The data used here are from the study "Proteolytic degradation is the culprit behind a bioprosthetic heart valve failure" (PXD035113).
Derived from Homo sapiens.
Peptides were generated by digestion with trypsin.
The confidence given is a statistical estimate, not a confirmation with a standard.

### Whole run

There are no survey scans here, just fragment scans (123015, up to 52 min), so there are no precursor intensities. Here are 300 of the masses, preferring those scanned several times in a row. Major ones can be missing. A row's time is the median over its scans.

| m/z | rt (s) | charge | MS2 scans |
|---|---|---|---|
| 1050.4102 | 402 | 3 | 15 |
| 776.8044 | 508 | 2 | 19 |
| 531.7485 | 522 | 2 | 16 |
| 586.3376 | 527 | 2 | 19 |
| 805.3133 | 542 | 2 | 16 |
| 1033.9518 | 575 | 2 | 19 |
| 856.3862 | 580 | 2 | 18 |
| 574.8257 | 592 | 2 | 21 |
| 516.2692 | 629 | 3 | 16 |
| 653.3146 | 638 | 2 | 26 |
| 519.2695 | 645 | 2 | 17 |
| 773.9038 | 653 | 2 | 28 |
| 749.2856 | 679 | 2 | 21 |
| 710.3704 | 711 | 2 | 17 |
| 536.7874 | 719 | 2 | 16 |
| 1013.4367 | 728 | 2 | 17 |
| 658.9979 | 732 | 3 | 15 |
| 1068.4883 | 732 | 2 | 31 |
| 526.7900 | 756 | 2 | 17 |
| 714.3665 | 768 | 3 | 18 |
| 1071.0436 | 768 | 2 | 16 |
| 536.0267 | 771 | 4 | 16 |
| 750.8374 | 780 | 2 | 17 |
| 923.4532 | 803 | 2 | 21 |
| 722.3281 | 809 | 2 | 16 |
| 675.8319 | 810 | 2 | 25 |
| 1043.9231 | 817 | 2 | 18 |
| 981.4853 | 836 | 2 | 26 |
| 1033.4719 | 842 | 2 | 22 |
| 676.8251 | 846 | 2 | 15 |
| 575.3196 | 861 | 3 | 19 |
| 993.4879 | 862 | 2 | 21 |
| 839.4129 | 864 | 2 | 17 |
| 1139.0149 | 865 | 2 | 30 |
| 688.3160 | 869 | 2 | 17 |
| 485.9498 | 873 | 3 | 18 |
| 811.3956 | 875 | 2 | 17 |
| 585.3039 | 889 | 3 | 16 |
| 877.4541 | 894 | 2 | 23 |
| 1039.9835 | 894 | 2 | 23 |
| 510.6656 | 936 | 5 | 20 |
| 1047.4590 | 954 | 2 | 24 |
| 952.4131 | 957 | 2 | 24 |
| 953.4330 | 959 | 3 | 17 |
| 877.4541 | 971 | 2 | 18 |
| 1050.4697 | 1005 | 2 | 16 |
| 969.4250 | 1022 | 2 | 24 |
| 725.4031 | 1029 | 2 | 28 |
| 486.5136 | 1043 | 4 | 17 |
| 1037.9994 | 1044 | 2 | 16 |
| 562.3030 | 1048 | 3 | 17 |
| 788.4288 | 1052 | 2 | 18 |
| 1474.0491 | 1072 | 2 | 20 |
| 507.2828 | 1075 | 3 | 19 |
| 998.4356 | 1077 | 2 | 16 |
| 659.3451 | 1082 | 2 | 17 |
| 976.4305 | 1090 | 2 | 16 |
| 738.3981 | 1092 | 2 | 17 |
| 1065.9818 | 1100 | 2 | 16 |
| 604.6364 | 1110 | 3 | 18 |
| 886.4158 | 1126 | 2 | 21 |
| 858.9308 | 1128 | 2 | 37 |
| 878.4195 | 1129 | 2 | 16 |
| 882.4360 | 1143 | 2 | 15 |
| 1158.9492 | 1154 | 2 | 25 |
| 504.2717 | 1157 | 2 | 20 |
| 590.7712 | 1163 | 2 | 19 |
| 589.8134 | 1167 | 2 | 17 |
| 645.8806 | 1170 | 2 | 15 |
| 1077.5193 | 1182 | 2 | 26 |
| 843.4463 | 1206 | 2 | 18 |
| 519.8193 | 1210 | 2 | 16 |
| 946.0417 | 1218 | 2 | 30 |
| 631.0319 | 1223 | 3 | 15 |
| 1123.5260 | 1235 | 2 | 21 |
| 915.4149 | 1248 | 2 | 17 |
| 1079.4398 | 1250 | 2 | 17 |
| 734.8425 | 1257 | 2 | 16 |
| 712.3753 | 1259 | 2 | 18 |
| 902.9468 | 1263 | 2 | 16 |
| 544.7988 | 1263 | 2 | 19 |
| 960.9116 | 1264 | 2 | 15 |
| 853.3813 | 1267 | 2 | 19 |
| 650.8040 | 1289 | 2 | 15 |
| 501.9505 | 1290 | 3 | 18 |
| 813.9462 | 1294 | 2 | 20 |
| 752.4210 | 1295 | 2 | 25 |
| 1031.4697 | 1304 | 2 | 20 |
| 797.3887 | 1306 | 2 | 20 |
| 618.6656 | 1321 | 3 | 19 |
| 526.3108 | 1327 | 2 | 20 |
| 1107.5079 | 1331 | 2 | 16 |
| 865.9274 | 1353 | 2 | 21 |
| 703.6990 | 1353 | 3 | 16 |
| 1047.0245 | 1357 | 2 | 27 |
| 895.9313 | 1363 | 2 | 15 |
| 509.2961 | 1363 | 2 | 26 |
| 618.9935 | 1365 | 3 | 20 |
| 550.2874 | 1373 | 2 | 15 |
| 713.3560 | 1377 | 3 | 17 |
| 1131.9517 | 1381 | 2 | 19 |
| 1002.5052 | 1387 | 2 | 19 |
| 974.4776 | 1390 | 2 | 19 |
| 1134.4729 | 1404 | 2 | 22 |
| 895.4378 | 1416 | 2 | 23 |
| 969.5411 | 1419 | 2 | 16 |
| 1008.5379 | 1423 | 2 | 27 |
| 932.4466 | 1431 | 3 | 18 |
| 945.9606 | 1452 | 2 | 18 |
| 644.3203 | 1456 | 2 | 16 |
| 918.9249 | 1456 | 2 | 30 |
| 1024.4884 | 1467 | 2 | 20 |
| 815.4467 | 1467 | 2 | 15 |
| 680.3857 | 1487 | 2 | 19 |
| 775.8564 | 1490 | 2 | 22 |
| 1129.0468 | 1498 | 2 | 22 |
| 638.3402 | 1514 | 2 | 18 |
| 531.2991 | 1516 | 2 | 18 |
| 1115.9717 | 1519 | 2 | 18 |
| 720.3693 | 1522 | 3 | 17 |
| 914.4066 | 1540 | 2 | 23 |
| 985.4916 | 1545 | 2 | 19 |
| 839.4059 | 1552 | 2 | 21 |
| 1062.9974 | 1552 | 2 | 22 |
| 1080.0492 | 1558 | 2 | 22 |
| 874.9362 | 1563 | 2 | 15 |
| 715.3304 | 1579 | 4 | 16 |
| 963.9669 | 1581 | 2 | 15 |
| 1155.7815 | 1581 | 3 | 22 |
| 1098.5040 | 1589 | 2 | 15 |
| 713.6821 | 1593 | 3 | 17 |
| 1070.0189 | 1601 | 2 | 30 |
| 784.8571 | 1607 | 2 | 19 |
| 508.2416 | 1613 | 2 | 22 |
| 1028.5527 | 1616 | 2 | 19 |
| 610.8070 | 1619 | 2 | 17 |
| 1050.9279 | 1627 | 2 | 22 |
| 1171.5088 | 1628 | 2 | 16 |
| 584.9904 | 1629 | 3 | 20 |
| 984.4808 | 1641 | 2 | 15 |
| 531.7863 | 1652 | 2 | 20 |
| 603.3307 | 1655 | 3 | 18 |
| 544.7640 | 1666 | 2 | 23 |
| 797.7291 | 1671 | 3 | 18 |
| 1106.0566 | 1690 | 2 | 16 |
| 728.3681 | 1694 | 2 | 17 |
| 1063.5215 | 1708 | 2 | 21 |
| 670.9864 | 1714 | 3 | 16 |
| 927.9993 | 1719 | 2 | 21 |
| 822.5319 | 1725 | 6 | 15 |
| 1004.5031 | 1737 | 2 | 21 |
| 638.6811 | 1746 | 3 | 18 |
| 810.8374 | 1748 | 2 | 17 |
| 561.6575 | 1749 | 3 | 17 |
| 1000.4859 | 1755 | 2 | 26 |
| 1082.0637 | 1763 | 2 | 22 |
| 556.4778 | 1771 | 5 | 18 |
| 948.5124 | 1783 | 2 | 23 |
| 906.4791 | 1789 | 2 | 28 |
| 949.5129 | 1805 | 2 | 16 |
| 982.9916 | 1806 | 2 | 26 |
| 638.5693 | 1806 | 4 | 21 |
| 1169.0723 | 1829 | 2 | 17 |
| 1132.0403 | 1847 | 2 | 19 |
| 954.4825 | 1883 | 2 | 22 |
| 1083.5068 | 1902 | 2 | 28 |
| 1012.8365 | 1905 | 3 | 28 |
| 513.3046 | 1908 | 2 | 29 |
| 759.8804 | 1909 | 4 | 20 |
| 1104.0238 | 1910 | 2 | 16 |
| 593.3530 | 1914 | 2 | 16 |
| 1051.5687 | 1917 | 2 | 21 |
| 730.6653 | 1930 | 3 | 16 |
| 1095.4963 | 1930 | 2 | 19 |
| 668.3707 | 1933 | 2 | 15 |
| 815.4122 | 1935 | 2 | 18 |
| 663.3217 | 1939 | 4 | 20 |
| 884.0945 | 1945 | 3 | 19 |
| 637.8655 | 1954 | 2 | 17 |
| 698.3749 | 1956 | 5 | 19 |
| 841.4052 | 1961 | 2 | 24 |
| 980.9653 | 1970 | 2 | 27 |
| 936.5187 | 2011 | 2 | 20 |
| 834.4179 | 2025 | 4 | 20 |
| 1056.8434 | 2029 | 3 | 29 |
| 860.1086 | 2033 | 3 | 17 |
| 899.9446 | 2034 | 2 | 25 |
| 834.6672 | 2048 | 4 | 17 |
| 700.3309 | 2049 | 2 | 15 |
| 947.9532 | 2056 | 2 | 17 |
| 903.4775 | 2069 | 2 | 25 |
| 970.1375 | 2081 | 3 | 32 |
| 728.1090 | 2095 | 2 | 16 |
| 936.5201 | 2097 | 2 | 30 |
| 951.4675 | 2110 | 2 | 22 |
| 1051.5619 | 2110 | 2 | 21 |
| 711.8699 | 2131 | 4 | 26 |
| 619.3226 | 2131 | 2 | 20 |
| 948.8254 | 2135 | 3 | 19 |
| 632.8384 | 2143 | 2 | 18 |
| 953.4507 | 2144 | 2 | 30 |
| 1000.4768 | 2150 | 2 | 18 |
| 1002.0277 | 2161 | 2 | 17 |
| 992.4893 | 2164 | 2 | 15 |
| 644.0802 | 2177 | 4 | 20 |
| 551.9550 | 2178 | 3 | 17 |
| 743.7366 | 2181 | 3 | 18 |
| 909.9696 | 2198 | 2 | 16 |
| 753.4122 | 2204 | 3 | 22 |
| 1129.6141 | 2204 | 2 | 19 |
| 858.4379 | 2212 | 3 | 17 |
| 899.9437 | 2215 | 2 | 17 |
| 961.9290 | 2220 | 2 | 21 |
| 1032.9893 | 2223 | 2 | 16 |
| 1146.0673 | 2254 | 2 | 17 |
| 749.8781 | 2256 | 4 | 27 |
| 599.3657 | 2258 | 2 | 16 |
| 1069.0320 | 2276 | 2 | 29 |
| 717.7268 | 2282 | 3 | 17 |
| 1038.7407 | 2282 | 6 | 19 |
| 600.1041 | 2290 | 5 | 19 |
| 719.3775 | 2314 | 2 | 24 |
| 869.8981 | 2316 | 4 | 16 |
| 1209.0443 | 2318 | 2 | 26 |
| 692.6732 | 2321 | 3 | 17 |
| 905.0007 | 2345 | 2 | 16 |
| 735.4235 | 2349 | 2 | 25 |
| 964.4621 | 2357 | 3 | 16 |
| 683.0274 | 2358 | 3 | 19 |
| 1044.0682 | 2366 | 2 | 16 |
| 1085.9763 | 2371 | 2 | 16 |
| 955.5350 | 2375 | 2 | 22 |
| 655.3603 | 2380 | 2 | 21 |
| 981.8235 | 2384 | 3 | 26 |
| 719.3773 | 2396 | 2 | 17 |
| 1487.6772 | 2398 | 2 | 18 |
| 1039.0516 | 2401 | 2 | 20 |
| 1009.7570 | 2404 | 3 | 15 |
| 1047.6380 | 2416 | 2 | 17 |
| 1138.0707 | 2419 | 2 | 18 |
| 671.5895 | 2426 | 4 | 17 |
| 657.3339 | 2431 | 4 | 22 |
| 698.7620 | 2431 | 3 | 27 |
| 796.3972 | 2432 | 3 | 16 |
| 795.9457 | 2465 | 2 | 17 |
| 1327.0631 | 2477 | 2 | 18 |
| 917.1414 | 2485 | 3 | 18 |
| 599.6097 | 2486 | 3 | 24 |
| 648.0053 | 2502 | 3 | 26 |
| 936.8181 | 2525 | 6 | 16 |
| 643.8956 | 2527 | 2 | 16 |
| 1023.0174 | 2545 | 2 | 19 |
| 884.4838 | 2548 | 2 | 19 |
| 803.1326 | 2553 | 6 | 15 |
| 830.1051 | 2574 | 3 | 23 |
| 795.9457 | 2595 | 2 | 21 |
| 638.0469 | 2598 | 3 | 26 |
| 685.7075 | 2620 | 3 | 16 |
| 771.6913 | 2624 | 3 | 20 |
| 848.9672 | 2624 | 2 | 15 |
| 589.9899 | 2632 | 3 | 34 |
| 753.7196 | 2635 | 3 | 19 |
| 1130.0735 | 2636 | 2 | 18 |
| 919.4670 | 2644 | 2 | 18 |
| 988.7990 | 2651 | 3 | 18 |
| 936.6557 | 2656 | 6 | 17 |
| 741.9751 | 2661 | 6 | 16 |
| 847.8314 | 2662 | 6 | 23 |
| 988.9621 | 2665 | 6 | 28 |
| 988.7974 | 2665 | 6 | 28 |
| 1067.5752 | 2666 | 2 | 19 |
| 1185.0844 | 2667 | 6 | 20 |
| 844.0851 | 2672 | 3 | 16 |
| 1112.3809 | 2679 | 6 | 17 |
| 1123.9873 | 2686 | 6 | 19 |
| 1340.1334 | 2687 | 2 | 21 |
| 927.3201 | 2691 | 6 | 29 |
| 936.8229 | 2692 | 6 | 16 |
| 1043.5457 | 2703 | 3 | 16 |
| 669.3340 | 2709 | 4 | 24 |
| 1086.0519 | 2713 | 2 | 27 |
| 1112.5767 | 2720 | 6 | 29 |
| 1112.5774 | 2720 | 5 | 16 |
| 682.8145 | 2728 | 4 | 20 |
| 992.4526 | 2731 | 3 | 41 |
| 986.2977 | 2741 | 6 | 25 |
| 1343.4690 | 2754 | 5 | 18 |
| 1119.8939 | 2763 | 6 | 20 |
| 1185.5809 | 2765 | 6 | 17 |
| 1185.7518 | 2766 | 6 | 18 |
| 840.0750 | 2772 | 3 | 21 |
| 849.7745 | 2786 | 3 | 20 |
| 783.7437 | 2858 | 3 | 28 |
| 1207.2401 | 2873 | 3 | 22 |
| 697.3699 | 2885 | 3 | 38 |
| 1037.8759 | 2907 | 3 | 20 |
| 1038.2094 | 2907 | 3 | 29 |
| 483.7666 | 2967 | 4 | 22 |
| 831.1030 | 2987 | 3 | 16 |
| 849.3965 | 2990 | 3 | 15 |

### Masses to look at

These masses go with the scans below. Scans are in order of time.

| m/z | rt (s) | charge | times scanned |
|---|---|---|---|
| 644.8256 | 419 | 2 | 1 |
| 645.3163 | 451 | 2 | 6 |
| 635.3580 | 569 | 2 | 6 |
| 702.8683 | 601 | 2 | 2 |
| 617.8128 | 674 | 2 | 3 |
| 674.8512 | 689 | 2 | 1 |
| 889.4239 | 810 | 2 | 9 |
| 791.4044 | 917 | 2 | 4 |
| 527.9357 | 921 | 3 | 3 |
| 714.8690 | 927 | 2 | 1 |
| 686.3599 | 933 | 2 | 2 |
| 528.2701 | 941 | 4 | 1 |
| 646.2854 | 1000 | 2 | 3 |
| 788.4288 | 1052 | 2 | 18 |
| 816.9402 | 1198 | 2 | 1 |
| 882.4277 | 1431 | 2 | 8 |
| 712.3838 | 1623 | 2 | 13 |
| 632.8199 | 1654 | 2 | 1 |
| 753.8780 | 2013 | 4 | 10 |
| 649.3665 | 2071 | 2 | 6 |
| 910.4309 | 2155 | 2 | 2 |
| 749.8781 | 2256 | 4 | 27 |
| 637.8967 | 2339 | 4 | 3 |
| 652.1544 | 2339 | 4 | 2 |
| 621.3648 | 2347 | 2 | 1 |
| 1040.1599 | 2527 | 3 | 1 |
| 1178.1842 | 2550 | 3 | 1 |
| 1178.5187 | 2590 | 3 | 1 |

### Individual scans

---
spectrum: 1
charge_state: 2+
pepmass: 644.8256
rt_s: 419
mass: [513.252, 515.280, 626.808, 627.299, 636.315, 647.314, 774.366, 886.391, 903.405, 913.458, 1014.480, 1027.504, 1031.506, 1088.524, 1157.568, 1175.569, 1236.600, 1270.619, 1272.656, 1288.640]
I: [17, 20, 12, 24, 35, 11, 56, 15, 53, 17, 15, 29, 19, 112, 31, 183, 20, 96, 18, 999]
Peak assignments: 513.25 [y4], 627.30 [y5], 774.37 [y6], 903.41 [y7], 1031.51 [y8], 1088.52 [y9], 1175.57 [y10], 515.28 [b5], 913.46 [b8], 1027.50 [b9], 886.39 [y7-NH3], 1014.48 [y8-NH3], 636.32 [p-NH3^2+], 1288.64 [p]
Best hit: LSGKEFNHNSR, 99%

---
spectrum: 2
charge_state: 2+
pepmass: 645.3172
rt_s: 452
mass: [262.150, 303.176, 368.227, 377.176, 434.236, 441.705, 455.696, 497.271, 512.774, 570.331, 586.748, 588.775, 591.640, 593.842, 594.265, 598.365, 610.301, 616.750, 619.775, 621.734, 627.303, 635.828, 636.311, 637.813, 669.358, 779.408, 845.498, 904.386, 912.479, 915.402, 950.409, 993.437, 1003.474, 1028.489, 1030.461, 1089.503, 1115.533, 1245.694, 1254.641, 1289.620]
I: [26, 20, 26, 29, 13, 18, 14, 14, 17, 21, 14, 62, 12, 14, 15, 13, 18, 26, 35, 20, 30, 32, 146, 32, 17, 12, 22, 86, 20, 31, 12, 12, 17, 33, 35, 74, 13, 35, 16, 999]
Peak assignments: 262.15 [y2], 377.18 [y3], 904.39 [y7], 1089.50 [y9], 588.78 [y10^2+], 368.23 [b4-H2O], 497.27 [b5-H2O], 636.31 [p-H2O^2+], 1289.62 [p]
Best hit: LSGKEFNHN[Deamidated]SR, 95%

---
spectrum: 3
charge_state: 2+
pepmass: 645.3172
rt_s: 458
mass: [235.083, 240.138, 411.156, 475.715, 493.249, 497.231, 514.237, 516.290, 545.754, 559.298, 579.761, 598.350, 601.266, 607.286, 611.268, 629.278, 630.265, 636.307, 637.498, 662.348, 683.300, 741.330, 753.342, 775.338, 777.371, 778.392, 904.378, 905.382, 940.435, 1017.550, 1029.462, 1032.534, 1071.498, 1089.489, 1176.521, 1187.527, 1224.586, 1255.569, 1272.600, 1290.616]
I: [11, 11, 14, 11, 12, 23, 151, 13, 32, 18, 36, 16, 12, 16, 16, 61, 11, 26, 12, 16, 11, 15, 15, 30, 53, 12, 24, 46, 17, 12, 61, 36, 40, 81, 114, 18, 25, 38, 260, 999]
Against scan 1, this peptide measures about 0.98 Da heavier. Shifted by that mass: scan 1's y6 to 775.34, y7 to 904.38, y9 to 1089.49.
Peak assignments: 775.34 [y6], 904.38 [y7], 1089.49 [y9], 1176.52 [y10], 662.35 [b6], 777.37 [b7], 1071.50 [y9-H2O], 579.76 [y10-H2O^2+], 636.31 [p-H2O^2+]
Best hit: LSGKEFN[Deamidated]HNSR, 75% or LSGKEFNHN[Deamidated]SR, 20%

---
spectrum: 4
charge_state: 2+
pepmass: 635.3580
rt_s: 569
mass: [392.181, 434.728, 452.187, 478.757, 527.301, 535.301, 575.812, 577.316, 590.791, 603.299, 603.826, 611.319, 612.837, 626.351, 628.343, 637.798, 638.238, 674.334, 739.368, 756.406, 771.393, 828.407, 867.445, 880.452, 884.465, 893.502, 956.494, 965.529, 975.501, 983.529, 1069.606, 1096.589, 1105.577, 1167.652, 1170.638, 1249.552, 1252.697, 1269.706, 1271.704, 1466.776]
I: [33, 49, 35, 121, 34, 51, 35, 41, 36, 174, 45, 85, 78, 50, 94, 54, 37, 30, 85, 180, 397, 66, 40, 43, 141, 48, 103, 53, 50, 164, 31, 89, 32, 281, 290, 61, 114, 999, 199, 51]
Peak assignments: 603.30 [y5], 674.33 [y6], 771.39 [y7], 956.49 [y8], 478.76 [y8^2+], 1069.61 [y9], 535.30 [y9^2+], 1170.64 [y10], 893.50 [b8], 577.32 [y10-NH3^2+], 1105.58 [b10-H2O], 626.35 [p-H2O^2+], 1269.71 [p]
Best hit: VTIK[Carbamidomethyl]PAPETEK, 75%

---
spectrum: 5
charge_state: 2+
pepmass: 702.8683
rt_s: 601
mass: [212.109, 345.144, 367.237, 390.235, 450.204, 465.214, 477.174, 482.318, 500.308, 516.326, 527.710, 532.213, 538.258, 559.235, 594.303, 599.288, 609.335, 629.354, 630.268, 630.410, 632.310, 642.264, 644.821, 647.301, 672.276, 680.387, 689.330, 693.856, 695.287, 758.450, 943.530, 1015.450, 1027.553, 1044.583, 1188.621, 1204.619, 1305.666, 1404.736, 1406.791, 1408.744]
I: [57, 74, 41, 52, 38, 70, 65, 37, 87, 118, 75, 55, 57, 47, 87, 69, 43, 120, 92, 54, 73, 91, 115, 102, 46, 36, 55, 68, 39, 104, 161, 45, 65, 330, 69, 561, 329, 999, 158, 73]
Peak assignments: 516.33 [y4], 758.45 [y6], 943.53 [y8], 1044.58 [y9], 1204.62 [y10], 1305.67 [y11], 1027.55 [y9-NH3], 594.30 [y10-NH3^2+], 644.82 [y11-NH3^2+], 693.86 [p-H2O^2+], 1404.74 [p], 477.17 [internal TC[Carbamidomethyl]TN]
Best hit: VTC[Carbamidomethyl]TNAELVK[Carbamidomethyl]GR, 70%

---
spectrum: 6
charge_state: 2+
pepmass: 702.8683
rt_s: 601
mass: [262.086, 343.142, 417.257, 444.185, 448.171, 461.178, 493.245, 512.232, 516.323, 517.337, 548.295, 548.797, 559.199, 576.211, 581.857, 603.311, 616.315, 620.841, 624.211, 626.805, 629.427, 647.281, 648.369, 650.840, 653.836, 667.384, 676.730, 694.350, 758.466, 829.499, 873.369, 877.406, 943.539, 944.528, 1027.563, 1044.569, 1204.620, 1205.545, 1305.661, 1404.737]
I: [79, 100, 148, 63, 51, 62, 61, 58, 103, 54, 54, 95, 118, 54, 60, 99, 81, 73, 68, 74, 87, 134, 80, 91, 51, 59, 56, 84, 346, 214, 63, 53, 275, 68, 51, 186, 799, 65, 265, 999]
Peak assignments: 417.26 [y3], 516.32 [y4], 758.47 [y6], 829.50 [y7], 943.54 [y8], 1044.57 [y9], 1204.62 [y10], 1305.66 [y11], 647.28 [b6], 1027.56 [y9-NH3], 343.14 [b3-H2O], 444.19 [b4-H2O], 694.35 [p-NH3^2+], 1404.74 [p], 262.09 [internal TC[Carbamidomethyl]]
Best hit: VTC[Carbamidomethyl]TNAELVK[Carbamidomethyl]GR, 70%

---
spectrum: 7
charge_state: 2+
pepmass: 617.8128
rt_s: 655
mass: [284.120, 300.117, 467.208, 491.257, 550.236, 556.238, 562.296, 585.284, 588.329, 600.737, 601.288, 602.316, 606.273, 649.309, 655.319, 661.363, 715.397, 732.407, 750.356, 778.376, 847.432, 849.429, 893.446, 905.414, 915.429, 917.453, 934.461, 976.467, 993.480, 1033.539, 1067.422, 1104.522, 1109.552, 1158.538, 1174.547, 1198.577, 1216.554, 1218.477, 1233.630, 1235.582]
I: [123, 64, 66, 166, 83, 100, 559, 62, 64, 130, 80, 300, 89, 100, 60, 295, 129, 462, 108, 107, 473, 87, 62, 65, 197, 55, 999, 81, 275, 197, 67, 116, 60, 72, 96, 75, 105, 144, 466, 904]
Peak assignments: 550.24 [y4], 649.31 [y5], 750.36 [y6], 849.43 [y7], 993.48 [y9]
Best hit: LQGSVTVTC[Carbamidomethyl]RN, 90%

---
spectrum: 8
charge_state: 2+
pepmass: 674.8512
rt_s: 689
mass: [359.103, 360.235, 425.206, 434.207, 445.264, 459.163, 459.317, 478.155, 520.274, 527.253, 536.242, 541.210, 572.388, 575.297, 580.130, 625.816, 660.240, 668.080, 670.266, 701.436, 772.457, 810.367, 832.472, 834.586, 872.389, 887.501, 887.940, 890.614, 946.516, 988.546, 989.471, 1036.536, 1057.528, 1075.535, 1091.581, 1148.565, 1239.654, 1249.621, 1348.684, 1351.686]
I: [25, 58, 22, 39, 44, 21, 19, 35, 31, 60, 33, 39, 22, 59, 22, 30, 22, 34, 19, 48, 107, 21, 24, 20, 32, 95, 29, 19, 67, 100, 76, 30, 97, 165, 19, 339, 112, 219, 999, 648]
Peak assignments: 360.24 [y3], 572.39 [y5], 701.44 [y6], 772.46 [y7], 887.50 [y8], 988.55 [y9], 1148.57 [y10], 1249.62 [y11], 989.47 [b9], 872.39 [b8-H2O], 1348.68 [p]
Best hit: VTC[Carbamidomethyl]TN[Deamidated]AELVKGR, 99%

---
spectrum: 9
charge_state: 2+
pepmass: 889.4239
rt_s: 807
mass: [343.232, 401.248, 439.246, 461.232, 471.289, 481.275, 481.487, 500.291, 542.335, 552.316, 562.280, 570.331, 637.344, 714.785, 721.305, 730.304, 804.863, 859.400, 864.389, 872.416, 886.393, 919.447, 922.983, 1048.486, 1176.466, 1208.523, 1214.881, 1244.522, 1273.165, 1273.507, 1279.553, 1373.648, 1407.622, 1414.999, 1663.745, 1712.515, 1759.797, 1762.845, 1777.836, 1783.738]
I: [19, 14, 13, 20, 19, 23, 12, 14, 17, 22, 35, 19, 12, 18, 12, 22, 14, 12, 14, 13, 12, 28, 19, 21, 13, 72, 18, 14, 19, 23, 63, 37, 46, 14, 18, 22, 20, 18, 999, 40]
Peak assignments: 461.23 [y4], 562.28 [y5], 919.45 [y8], 1048.49 [y9], 1208.52 [y10], 1279.55 [y11], 1407.62 [y13], 570.33 [b7], 859.40 [b9], 481.28 [b6-H2O], 552.32 [b7-H2O], 1777.84 [p]
Best hit: LGSLGAAC[Carbamidomethyl]EQTQTE[Carbamidomethyl]GAK, 30% or LGSLGAAC[Carbamidomethyl]EQTQTEGAK[Carbamidomethyl], 5%

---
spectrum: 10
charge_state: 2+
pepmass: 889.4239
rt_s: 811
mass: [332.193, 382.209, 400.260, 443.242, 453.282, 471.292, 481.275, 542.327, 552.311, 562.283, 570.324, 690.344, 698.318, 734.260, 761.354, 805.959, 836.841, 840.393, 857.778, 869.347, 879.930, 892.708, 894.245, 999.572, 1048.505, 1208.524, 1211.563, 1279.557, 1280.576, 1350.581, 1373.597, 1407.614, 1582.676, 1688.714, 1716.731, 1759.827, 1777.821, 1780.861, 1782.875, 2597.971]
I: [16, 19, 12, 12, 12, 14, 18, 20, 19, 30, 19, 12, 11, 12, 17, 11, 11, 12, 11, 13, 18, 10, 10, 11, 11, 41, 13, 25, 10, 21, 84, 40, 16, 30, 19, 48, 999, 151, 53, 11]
Peak assignments: 332.19 [y3], 562.28 [y5], 690.34 [y6], 1208.52 [y10], 1279.56 [y11], 1350.58 [y12], 1407.61 [y13], 570.32 [b7], 481.28 [b6-H2O], 552.31 [b7-H2O], 542.33 [a7]
Best hit: LGSLGAAC[Carbamidomethyl]EQTQTEGAK[Carbamidomethyl], 25% or LGSLGAAC[Carbamidomethyl]EQTQTE[Carbamidomethyl]GAK, 5%

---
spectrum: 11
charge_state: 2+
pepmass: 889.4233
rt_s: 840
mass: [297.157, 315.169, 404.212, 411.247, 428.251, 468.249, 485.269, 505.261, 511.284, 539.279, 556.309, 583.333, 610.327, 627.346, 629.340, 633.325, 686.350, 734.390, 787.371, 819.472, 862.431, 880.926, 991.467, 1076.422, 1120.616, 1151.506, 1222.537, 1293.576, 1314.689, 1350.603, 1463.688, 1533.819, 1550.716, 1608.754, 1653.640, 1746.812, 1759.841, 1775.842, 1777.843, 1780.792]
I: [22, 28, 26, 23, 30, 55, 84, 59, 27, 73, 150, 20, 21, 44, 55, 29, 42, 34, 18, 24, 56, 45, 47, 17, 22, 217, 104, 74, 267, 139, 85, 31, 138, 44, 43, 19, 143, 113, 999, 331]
Peak assignments: 404.21 [y4], 505.26 [y5], 633.33 [y6], 862.43 [y8], 991.47 [y9], 1151.51 [y10], 1222.54 [y11], 1293.58 [y12], 1350.60 [y13], 1463.69 [y14], 1550.72 [y15], 315.17 [b3], 428.25 [b4], 485.27 [b5], 556.31 [b6], 627.35 [b7], 787.37 [b8], 297.16 [b3-H2O], 880.93 [p-NH3^2+], 1777.84 [p]
Best hit: [Carbamidomethyl]-LGSLGAAC[Carbamidomethyl]EQTQTEGAK, 65%

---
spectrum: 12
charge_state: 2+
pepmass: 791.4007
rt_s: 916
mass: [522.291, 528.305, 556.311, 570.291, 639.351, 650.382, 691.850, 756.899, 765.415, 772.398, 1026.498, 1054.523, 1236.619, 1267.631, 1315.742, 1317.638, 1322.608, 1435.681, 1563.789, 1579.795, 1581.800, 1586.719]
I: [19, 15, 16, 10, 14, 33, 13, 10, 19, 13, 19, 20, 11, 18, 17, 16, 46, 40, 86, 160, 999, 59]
Peak assignments: 522.29 [y4], 650.38 [y5], 765.42 [y6], 1026.50 [y8], 570.29 [y9^2+], 1267.63 [y10], 556.31 [b5], 1322.61 [b11], 1435.68 [b12], 639.35 [b6-H2O], 1581.80 [p]
Best hit: AKDQLTC[Carbamidomethyl]N[Deamidated]KFDLK, 90%

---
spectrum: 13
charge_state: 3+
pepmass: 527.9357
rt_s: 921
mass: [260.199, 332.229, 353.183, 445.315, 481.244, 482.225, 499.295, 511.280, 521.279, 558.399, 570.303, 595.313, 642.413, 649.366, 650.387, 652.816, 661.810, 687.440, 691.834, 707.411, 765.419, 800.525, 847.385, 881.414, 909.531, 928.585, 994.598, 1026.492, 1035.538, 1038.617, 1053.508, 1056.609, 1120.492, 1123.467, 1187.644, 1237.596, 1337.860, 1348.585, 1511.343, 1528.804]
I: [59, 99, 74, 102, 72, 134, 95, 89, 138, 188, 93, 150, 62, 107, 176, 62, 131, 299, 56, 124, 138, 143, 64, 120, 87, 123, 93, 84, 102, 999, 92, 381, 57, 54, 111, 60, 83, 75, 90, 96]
The same neutral mass as scan 12, in a different charge state and at about the same time. Recurring here: that scan's y5, y6, y8 and y9^2+.
Peak assignments: 260.20 [y2], 650.39 [y5], 765.42 [y6], 1026.49 [y8], 570.30 [y9^2+], 691.83 [y11^2+], 661.81 [b11^2+], 652.82 [b11-H2O^2+]
Best hit: AKDQLTC[Carbamidomethyl]N[Deamidated]KFDLK, 85%

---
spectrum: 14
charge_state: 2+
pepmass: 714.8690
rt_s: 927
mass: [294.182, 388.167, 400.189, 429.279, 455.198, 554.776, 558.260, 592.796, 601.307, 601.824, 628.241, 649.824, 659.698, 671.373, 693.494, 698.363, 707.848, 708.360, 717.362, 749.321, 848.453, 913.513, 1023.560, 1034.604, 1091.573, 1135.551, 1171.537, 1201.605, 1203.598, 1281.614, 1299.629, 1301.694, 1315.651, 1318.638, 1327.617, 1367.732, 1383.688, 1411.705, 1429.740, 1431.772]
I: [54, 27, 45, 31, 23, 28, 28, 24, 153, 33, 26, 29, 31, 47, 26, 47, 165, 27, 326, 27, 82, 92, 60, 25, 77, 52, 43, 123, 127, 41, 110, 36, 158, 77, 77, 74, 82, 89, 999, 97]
Peak assignments: 294.18 [y2], 671.37 [y5], 913.51 [y7], 1201.61 [y9], 601.31 [y9^2+], 1315.65 [y10], 388.17 [b3], 1135.55 [b9], 1023.56 [y8-H2O], 592.80 [y9-NH3^2+], 649.82 [y10-NH3^2+]
Best hit: INC[Carbamidomethyl]QGK[Carbamidomethyl]TYLFK, 75%

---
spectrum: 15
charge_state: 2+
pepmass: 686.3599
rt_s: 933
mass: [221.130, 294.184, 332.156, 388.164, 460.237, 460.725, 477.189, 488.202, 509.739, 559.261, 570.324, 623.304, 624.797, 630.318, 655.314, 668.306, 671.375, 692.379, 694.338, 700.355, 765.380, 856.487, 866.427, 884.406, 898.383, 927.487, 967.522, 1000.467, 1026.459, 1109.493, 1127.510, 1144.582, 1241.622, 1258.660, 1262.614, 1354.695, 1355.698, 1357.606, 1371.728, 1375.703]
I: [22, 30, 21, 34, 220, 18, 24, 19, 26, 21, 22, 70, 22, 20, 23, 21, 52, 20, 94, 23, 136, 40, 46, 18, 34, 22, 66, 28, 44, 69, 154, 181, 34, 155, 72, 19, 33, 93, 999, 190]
Peak assignments: 294.18 [y2], 570.32 [y4], 671.38 [y5], 856.49 [y7], 1144.58 [y9], 388.16 [b3], 967.52 [y8-NH3], 1241.62 [y10-NH3]
Best hit: INC[Carbamidomethyl]QGKTYLFK, 90%

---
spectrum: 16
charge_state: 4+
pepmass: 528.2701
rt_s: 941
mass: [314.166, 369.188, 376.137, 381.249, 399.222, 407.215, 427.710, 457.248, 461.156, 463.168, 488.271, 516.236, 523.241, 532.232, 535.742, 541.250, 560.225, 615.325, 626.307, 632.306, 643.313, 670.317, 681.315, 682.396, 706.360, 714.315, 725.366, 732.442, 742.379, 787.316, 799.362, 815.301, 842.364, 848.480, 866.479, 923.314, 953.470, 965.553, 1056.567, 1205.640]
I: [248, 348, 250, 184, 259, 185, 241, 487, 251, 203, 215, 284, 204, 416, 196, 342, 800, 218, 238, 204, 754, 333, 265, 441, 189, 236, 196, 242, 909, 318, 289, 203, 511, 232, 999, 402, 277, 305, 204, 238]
Peak assignments: 682.40 [y6], 866.48 [y8], 965.55 [y9], 848.48 [y8-H2O], 815.30 [b6-H2O]
Best hit: EYKDC[Carbamidomethyl]HLAQVPSHTVVAR, 55%

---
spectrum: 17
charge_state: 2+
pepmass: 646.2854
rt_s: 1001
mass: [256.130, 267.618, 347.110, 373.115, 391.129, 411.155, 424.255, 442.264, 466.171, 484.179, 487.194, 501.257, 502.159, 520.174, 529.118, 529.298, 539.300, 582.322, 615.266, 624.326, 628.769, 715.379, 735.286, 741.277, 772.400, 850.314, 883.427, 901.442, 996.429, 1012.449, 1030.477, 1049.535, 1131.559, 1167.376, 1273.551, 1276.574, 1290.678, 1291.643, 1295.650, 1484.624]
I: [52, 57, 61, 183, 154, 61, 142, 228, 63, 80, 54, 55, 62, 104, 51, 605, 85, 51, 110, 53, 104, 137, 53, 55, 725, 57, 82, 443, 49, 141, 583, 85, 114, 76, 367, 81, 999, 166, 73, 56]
Peak assignments: 442.26 [y4], 529.30 [y5], 715.38 [y6], 772.40 [y7], 901.44 [y8], 1030.48 [y9], 391.13 [b3], 520.17 [b4], 850.31 [b7], 424.26 [y4-H2O], 883.43 [y8-H2O], 373.12 [b3-H2O], 502.16 [b4-H2O]
Best hit: C[Carbamidomethyl]TEEGWSPTPK, 99%

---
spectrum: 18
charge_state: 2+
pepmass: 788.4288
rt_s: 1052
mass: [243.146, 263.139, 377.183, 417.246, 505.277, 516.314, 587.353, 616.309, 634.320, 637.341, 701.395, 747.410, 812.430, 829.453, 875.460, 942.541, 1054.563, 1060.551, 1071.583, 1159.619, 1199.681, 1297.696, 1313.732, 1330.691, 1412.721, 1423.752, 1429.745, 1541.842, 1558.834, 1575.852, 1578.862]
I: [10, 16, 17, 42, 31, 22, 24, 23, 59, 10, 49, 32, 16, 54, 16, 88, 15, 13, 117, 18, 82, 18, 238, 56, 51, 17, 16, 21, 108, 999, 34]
Peak assignments: 417.25 [y4], 516.31 [y5], 587.35 [y6], 701.40 [y7], 829.45 [y8], 942.54 [y9], 1071.58 [y10], 1199.68 [y11], 1313.73 [y12], 263.14 [b2], 377.18 [b3], 505.28 [b4], 634.32 [b5], 747.41 [b6], 875.46 [b7], 1060.55 [b9], 1159.62 [b10], 637.34 [b11^2+], 1330.69 [b12], 1429.75 [b13], 812.43 [y8-NH3], 1054.56 [y10-NH3], 616.31 [b5-H2O], 1412.72 [b13-NH3], 1575.85 [p], 243.15 [internal NK]
Best hit: YVNKEIQNAVNGVK, 99%

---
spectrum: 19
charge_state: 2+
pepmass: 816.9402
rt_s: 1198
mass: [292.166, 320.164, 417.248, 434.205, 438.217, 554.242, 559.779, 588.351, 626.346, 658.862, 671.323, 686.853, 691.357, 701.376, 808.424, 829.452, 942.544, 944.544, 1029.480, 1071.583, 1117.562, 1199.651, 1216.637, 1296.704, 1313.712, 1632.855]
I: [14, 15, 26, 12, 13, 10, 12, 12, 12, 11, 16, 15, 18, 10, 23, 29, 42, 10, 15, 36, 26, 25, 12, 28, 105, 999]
Compared with scan 18, this peptide measures about 57.02 Da heavier. The peaks in common include that scan's y4, y8, y9, y10 and y12. Moved by the same mass: scan 18's b2 to 320.16, b3 to 434.21, b9 to 1117.56, b10 to 1216.64.
Peak assignments: 417.25 [y4], 829.45 [y8], 942.54 [y9], 1071.58 [y10], 1199.65 [y11], 1313.71 [y12], 320.16 [b2], 434.21 [b3], 1117.56 [b9], 1216.64 [b10], 1296.70 [y12-NH3], 1029.48 [b8-NH3], 292.17 [a2], 808.42 [p-NH3^2+]
Best hit: [Carbamidomethyl]-YVNKEIQNAVNGVK, 70%

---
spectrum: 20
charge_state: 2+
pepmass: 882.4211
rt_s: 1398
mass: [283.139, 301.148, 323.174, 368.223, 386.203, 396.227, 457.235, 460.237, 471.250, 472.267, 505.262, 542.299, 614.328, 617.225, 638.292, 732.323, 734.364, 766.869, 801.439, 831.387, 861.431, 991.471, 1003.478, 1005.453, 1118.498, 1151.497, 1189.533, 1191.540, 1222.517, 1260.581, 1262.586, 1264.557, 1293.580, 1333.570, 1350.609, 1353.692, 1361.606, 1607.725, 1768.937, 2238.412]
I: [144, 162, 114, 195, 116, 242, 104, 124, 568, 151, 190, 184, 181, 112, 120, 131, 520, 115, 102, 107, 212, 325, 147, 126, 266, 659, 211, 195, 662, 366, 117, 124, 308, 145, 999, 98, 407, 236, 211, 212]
Peak assignments: 505.26 [y5], 734.36 [y7], 991.47 [y9], 1151.50 [y10], 1222.52 [y11], 1293.58 [y12], 1350.61 [y13], 1607.73 [y16], 301.15 [b3], 471.25 [b5], 542.30 [b6], 386.20 [y4-H2O], 638.29 [y12-H2O^2+], 1333.57 [y13-NH3], 766.87 [y15-H2O^2+], 283.14 [b3-H2O], 396.23 [b4-H2O]
Best hit: [Carbamyl]-LGSLGAAC[Carbamidomethyl]EQTQTEGAK, 90%

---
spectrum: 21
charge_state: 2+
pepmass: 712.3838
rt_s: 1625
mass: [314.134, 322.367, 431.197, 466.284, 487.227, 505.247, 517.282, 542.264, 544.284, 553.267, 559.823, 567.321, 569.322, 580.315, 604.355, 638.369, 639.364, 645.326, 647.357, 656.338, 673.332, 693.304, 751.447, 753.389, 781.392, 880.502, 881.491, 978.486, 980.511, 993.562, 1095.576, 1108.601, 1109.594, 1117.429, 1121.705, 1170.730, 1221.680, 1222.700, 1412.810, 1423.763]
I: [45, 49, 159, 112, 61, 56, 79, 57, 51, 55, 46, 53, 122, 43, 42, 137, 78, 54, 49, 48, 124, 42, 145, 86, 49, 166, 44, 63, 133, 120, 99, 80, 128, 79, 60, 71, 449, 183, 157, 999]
Peak assignments: 466.28 [y3], 567.32 [y4], 638.37 [y5], 751.45 [y6], 880.50 [y7], 993.56 [y8], 1108.60 [y9], 1221.68 [y10], 431.20 [b4], 544.28 [b5], 673.33 [b6], 645.33 [a6], 1423.76 [p]
Best hit: MALDIEIATYRK, 99%

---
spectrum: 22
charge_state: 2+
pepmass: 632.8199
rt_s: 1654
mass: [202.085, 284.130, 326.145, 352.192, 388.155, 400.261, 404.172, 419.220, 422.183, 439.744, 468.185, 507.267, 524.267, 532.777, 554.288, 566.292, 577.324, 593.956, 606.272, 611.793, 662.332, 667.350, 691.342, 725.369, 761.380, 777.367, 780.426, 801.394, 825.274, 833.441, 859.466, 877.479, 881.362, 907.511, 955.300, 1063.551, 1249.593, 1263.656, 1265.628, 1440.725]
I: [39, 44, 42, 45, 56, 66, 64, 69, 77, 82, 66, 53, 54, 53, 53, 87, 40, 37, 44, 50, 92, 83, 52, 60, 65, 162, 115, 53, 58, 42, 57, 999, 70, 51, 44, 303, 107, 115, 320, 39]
Peak assignments: 667.35 [y5], 780.43 [y6], 877.48 [y7], 859.47 [y7-H2O], 468.19 [b4-NH3]
Best hit: NC[Carbamidomethyl]IPLDTYLR, 40% or GSGPRSSM[Oxidation]KVDK, 20%

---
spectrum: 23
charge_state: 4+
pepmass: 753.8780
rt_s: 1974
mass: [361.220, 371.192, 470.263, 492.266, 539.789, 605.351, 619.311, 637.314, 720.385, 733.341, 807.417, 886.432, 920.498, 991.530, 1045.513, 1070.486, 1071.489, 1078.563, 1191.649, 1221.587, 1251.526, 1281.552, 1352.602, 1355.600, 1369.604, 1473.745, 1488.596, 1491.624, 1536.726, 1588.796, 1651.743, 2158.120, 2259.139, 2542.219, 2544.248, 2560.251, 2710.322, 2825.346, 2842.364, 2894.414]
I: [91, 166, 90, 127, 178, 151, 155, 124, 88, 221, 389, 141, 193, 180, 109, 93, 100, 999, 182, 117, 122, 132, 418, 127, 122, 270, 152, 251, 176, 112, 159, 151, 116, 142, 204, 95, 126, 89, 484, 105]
Peak assignments: 492.27 [y4], 605.35 [y5], 720.39 [y6], 807.42 [y7], 920.50 [y8], 991.53 [y9], 1078.56 [y10], 539.79 [y10^2+], 1191.65 [y11], 1221.59 [y23^2+], 2842.36 [y27], 470.26 [b5], 2710.32 [y26-NH3], 2825.35 [y27-NH3], 371.19 [internal ADAL]
Best hit: VADALTNAVAHVDDM[Oxidation]PNALSALSDLHAHK, 90%

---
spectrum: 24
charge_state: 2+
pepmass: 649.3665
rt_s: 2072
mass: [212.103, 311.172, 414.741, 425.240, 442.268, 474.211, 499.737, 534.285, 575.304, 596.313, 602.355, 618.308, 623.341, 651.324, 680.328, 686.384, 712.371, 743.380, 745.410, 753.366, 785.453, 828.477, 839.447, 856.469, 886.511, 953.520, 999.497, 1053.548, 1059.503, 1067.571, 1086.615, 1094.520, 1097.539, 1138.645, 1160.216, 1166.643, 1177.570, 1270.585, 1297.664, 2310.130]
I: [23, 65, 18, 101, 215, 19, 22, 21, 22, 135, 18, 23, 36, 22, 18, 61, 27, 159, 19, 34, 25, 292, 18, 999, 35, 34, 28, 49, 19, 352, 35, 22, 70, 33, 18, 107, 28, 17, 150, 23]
Peak assignments: 442.27 [y4], 596.31 [b5], 743.38 [b6], 856.47 [b7], 953.52 [b8], 1067.57 [b9], 534.29 [b9^2+], 1166.64 [b10], 425.24 [y4-NH3], 839.45 [b7-NH3], 575.30 [b10-NH3^2+], 828.48 [a7], 1138.65 [a10], 212.10 [internal PN], 311.17 [internal PNV]
Best hit: IRPNDFIPNVI, 99%

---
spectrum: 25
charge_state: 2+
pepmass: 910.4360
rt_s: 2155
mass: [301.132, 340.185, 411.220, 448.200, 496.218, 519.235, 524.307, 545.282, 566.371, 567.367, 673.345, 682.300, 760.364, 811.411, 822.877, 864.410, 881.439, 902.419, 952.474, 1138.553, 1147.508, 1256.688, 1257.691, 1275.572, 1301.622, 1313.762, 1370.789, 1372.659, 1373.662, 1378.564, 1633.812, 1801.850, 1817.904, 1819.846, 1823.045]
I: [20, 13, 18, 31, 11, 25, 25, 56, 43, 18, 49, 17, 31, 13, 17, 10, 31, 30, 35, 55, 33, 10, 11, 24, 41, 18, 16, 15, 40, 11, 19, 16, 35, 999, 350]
Peak assignments: 545.28 [y4], 673.35 [y5], 881.44 [y7], 952.47 [y8], 1138.55 [y9], 1301.62 [y10], 1372.66 [y11], 760.36 [y12^2+], 301.13 [b2], 448.20 [b3], 519.24 [b4], 682.30 [b5], 1147.51 [b9], 1275.57 [b10], 864.41 [y7-NH3], 1819.85 [p], 496.22 [internal NFAY]
Best hit: WNFAYWAAHQPWSR, 90%

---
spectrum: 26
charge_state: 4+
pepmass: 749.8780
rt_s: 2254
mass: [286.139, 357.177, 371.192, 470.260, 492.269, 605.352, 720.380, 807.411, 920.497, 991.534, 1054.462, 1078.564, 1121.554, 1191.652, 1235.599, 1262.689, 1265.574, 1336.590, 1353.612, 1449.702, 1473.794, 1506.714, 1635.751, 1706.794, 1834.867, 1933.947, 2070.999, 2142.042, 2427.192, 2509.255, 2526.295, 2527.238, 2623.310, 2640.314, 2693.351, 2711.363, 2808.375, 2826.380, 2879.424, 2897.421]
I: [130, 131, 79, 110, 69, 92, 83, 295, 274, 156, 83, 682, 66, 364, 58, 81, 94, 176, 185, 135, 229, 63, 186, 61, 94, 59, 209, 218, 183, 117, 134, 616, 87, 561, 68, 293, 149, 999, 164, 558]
Against scan 23, this peptide measures about 16.00 Da lighter. Shared peaks include that scan's y4, y5, y6, y7, y8, y9, y10 and y11. Moved by the same mass: scan 23's y27 to 2826.38.
Peak assignments: 492.27 [y4], 605.35 [y5], 720.38 [y6], 807.41 [y7], 920.50 [y8], 991.53 [y9], 1078.56 [y10], 1191.65 [y11], 1262.69 [y12], 1473.79 [y14], 1834.87 [y17], 1933.95 [y18], 2071.00 [y19], 2142.04 [y20], 2527.24 [y24], 2640.31 [y25], 2711.36 [y26], 2826.38 [y27], 2897.42 [y28], 286.14 [b3], 357.18 [b4], 470.26 [b5], 2623.31 [y25-NH3], 2693.35 [y26-H2O], 2808.38 [y27-H2O], 2879.42 [y28-H2O], 371.19 [internal ADAL]
Best hit: VADALTNAVAHVDDMPNALSALSDLHAHK, 99%

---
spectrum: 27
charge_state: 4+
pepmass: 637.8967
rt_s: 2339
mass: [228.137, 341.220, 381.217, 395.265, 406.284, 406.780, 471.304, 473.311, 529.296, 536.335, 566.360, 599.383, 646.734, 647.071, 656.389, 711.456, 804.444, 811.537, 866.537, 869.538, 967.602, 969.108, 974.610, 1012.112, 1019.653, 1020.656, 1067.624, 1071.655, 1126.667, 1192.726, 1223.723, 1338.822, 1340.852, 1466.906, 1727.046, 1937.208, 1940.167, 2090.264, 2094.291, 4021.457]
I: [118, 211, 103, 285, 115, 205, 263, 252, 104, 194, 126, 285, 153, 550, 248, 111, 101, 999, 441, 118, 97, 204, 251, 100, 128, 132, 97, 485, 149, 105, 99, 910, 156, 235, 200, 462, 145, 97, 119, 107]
Peak assignments: 473.31 [y4], 811.54 [y7], 974.61 [y8], 1071.66 [y9], 536.34 [y9^2+], 1338.82 [y12], 1466.91 [y13], 1937.21 [y17], 969.11 [y17^2+], 228.14 [b2], 341.22 [b3], 1192.73 [b22-H2O^2+]
Best hit: LNLVATPLFLKPGIPYPIKVQVK, 90%

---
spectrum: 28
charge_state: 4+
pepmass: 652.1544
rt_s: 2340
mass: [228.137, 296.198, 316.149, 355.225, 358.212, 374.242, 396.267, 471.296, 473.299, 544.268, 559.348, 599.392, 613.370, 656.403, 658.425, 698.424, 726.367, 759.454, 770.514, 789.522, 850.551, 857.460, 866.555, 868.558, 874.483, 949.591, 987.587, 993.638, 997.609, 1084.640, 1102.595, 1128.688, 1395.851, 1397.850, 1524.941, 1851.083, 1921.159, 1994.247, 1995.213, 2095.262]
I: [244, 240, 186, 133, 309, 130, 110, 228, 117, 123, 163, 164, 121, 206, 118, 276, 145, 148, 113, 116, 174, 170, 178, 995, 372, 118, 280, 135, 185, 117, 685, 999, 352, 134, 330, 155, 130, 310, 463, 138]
Peak assignments: 374.24 [y3], 473.30 [y4], 658.43 [y5], 868.56 [y7], 1128.69 [y9], 1395.85 [y12], 698.42 [y12^2+], 1994.25 [y17], 997.61 [y17^2+], 2095.26 [y18], 228.14 [b2], 358.21 [internal PLF], 471.30 [internal PLFL], 599.39 [internal PLFLK]
Best hit: LNLVATPLFLKPGIPYPIK[Carbamidomethyl]VQVK, 40%

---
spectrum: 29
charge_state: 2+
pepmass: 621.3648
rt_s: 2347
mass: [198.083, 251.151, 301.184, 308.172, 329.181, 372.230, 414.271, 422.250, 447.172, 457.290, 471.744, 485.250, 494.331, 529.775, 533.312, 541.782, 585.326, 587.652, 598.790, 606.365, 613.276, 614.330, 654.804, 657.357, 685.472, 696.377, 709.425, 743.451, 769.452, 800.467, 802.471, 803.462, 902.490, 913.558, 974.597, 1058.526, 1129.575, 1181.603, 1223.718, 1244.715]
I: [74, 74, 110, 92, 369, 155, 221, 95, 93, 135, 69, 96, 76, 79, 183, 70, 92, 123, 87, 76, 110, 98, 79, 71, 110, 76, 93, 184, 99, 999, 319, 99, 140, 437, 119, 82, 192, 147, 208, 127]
Peak assignments: 533.31 [y4], 743.45 [y6], 372.23 [y6^2+], 800.47 [y7], 913.56 [y8], 329.18 [b4], 709.43 [b8]
Best hit: ASGLIGPLIIC[Carbamidomethyl]K, 70%

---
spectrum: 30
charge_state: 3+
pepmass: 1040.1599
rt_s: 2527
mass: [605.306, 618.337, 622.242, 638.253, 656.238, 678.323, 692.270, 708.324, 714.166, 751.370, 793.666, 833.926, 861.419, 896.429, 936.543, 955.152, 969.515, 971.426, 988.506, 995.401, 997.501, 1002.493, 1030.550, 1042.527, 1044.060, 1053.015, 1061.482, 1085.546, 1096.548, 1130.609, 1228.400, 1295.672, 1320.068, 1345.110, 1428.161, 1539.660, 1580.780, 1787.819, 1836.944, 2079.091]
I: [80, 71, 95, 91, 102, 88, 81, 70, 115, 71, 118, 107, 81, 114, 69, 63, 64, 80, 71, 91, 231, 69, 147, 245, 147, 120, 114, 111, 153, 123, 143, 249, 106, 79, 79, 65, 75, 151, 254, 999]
Peak assignments: 896.43 [y8], 1096.55 [y10], 692.27 [b6], 1539.66 [b13]
Best hit: EMMQTAM[Oxidation]QNTMLINGIAQVTFDSETAVK, 30% or EMMQTAMQNTM[Oxidation]LINGIAQVTFDSETAVK, 30%

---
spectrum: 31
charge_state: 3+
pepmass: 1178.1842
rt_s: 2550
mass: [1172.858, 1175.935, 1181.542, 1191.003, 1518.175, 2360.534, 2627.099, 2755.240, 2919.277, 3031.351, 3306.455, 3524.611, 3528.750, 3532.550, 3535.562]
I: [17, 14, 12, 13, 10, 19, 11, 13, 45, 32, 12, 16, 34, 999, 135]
Peak assignments: 2919.28 [y26], 3532.55 [p]
Best hit: TENGVIYQTFC[Carbamidomethyl]DMTSGGGGWTLVASVHENDMR, 60%

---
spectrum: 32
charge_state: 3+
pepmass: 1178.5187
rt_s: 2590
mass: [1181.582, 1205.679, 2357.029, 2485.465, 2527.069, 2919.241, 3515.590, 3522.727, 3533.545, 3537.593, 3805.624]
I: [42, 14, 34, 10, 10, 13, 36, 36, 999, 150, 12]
Peak assignments: 2527.07 [y23], 2919.24 [y26], 3533.55 [p]
Best hit: TEN[Deamidated]GVIYQTFC[Carbamidomethyl]DMTSGGGGWTLVASVHENDMR, 50%

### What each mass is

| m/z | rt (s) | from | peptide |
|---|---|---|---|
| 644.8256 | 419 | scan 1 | LSGKEFNHNSR |
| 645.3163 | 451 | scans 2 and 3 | LSGKEFNHN[Deamidated]SR |
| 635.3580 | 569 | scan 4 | VTIK[Carbamidomethyl]PAPETEK (uncertain) |
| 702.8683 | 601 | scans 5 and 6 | VTC[Carbamidomethyl]TNAELVK[Carbamidomethyl]GR (uncertain) |
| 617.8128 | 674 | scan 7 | LQGSVTVTC[Carbamidomethyl]RN |
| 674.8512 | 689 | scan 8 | VTC[Carbamidomethyl]TN[Deamidated]AELVKGR |
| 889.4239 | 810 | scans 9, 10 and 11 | [Carbamidomethyl]-LGSLGAAC[Carbamidomethyl]EQTQTEGAK (uncertain) |
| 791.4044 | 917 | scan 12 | AKDQLTC[Carbamidomethyl]N[Deamidated]KFDLK |
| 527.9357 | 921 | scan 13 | AKDQLTC[Carbamidomethyl]N[Deamidated]KFDLK |
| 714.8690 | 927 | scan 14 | INC[Carbamidomethyl]QGK[Carbamidomethyl]TYLFK (uncertain) |
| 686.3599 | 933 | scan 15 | INC[Carbamidomethyl]QGKTYLFK |
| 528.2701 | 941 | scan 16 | EYKDC[Carbamidomethyl]HLAQVPSHTVVAR (uncertain) |
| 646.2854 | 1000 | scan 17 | C[Carbamidomethyl]TEEGWSPTPK |
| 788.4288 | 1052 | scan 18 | YVNKEIQNAVNGVK |
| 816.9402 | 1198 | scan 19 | [Carbamidomethyl]-YVNKEIQNAVNGVK (uncertain) |
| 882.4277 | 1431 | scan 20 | [Carbamyl]-LGSLGAAC[Carbamidomethyl]EQTQTEGAK |
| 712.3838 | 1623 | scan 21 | MALDIEIATYRK |
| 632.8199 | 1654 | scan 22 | NC[Carbamidomethyl]IPLDTYLR (only a guess) |
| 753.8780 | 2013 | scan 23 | VADALTNAVAHVDDM[Oxidation]PNALSALSDLHAHK |
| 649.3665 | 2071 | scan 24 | IRPNDFIPNVI |
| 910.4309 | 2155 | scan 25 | WNFAYWAAHQPWSR |
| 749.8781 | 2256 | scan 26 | VADALTNAVAHVDDMPNALSALSDLHAHK |
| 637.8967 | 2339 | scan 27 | LNLVATPLFLKPGIPYPIKVQVK |
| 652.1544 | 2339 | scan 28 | LNLVATPLFLKPGIPYPIK[Carbamidomethyl]VQVK (only a guess) |
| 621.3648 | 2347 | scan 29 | ASGLIGPLIIC[Carbamidomethyl]K (uncertain) |
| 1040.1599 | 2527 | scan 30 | EMMQTAM[Oxidation]QNTMLINGIAQVTFDSETAVK (only a guess) |
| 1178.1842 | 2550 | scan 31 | TENGVIYQTFC[Carbamidomethyl]DMTSGGGGWTLVASVHENDMR (uncertain) |
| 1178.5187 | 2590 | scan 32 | TEN[Deamidated]GVIYQTFC[Carbamidomethyl]DMTSGGGGWTLVASVHENDMR (only a guess) |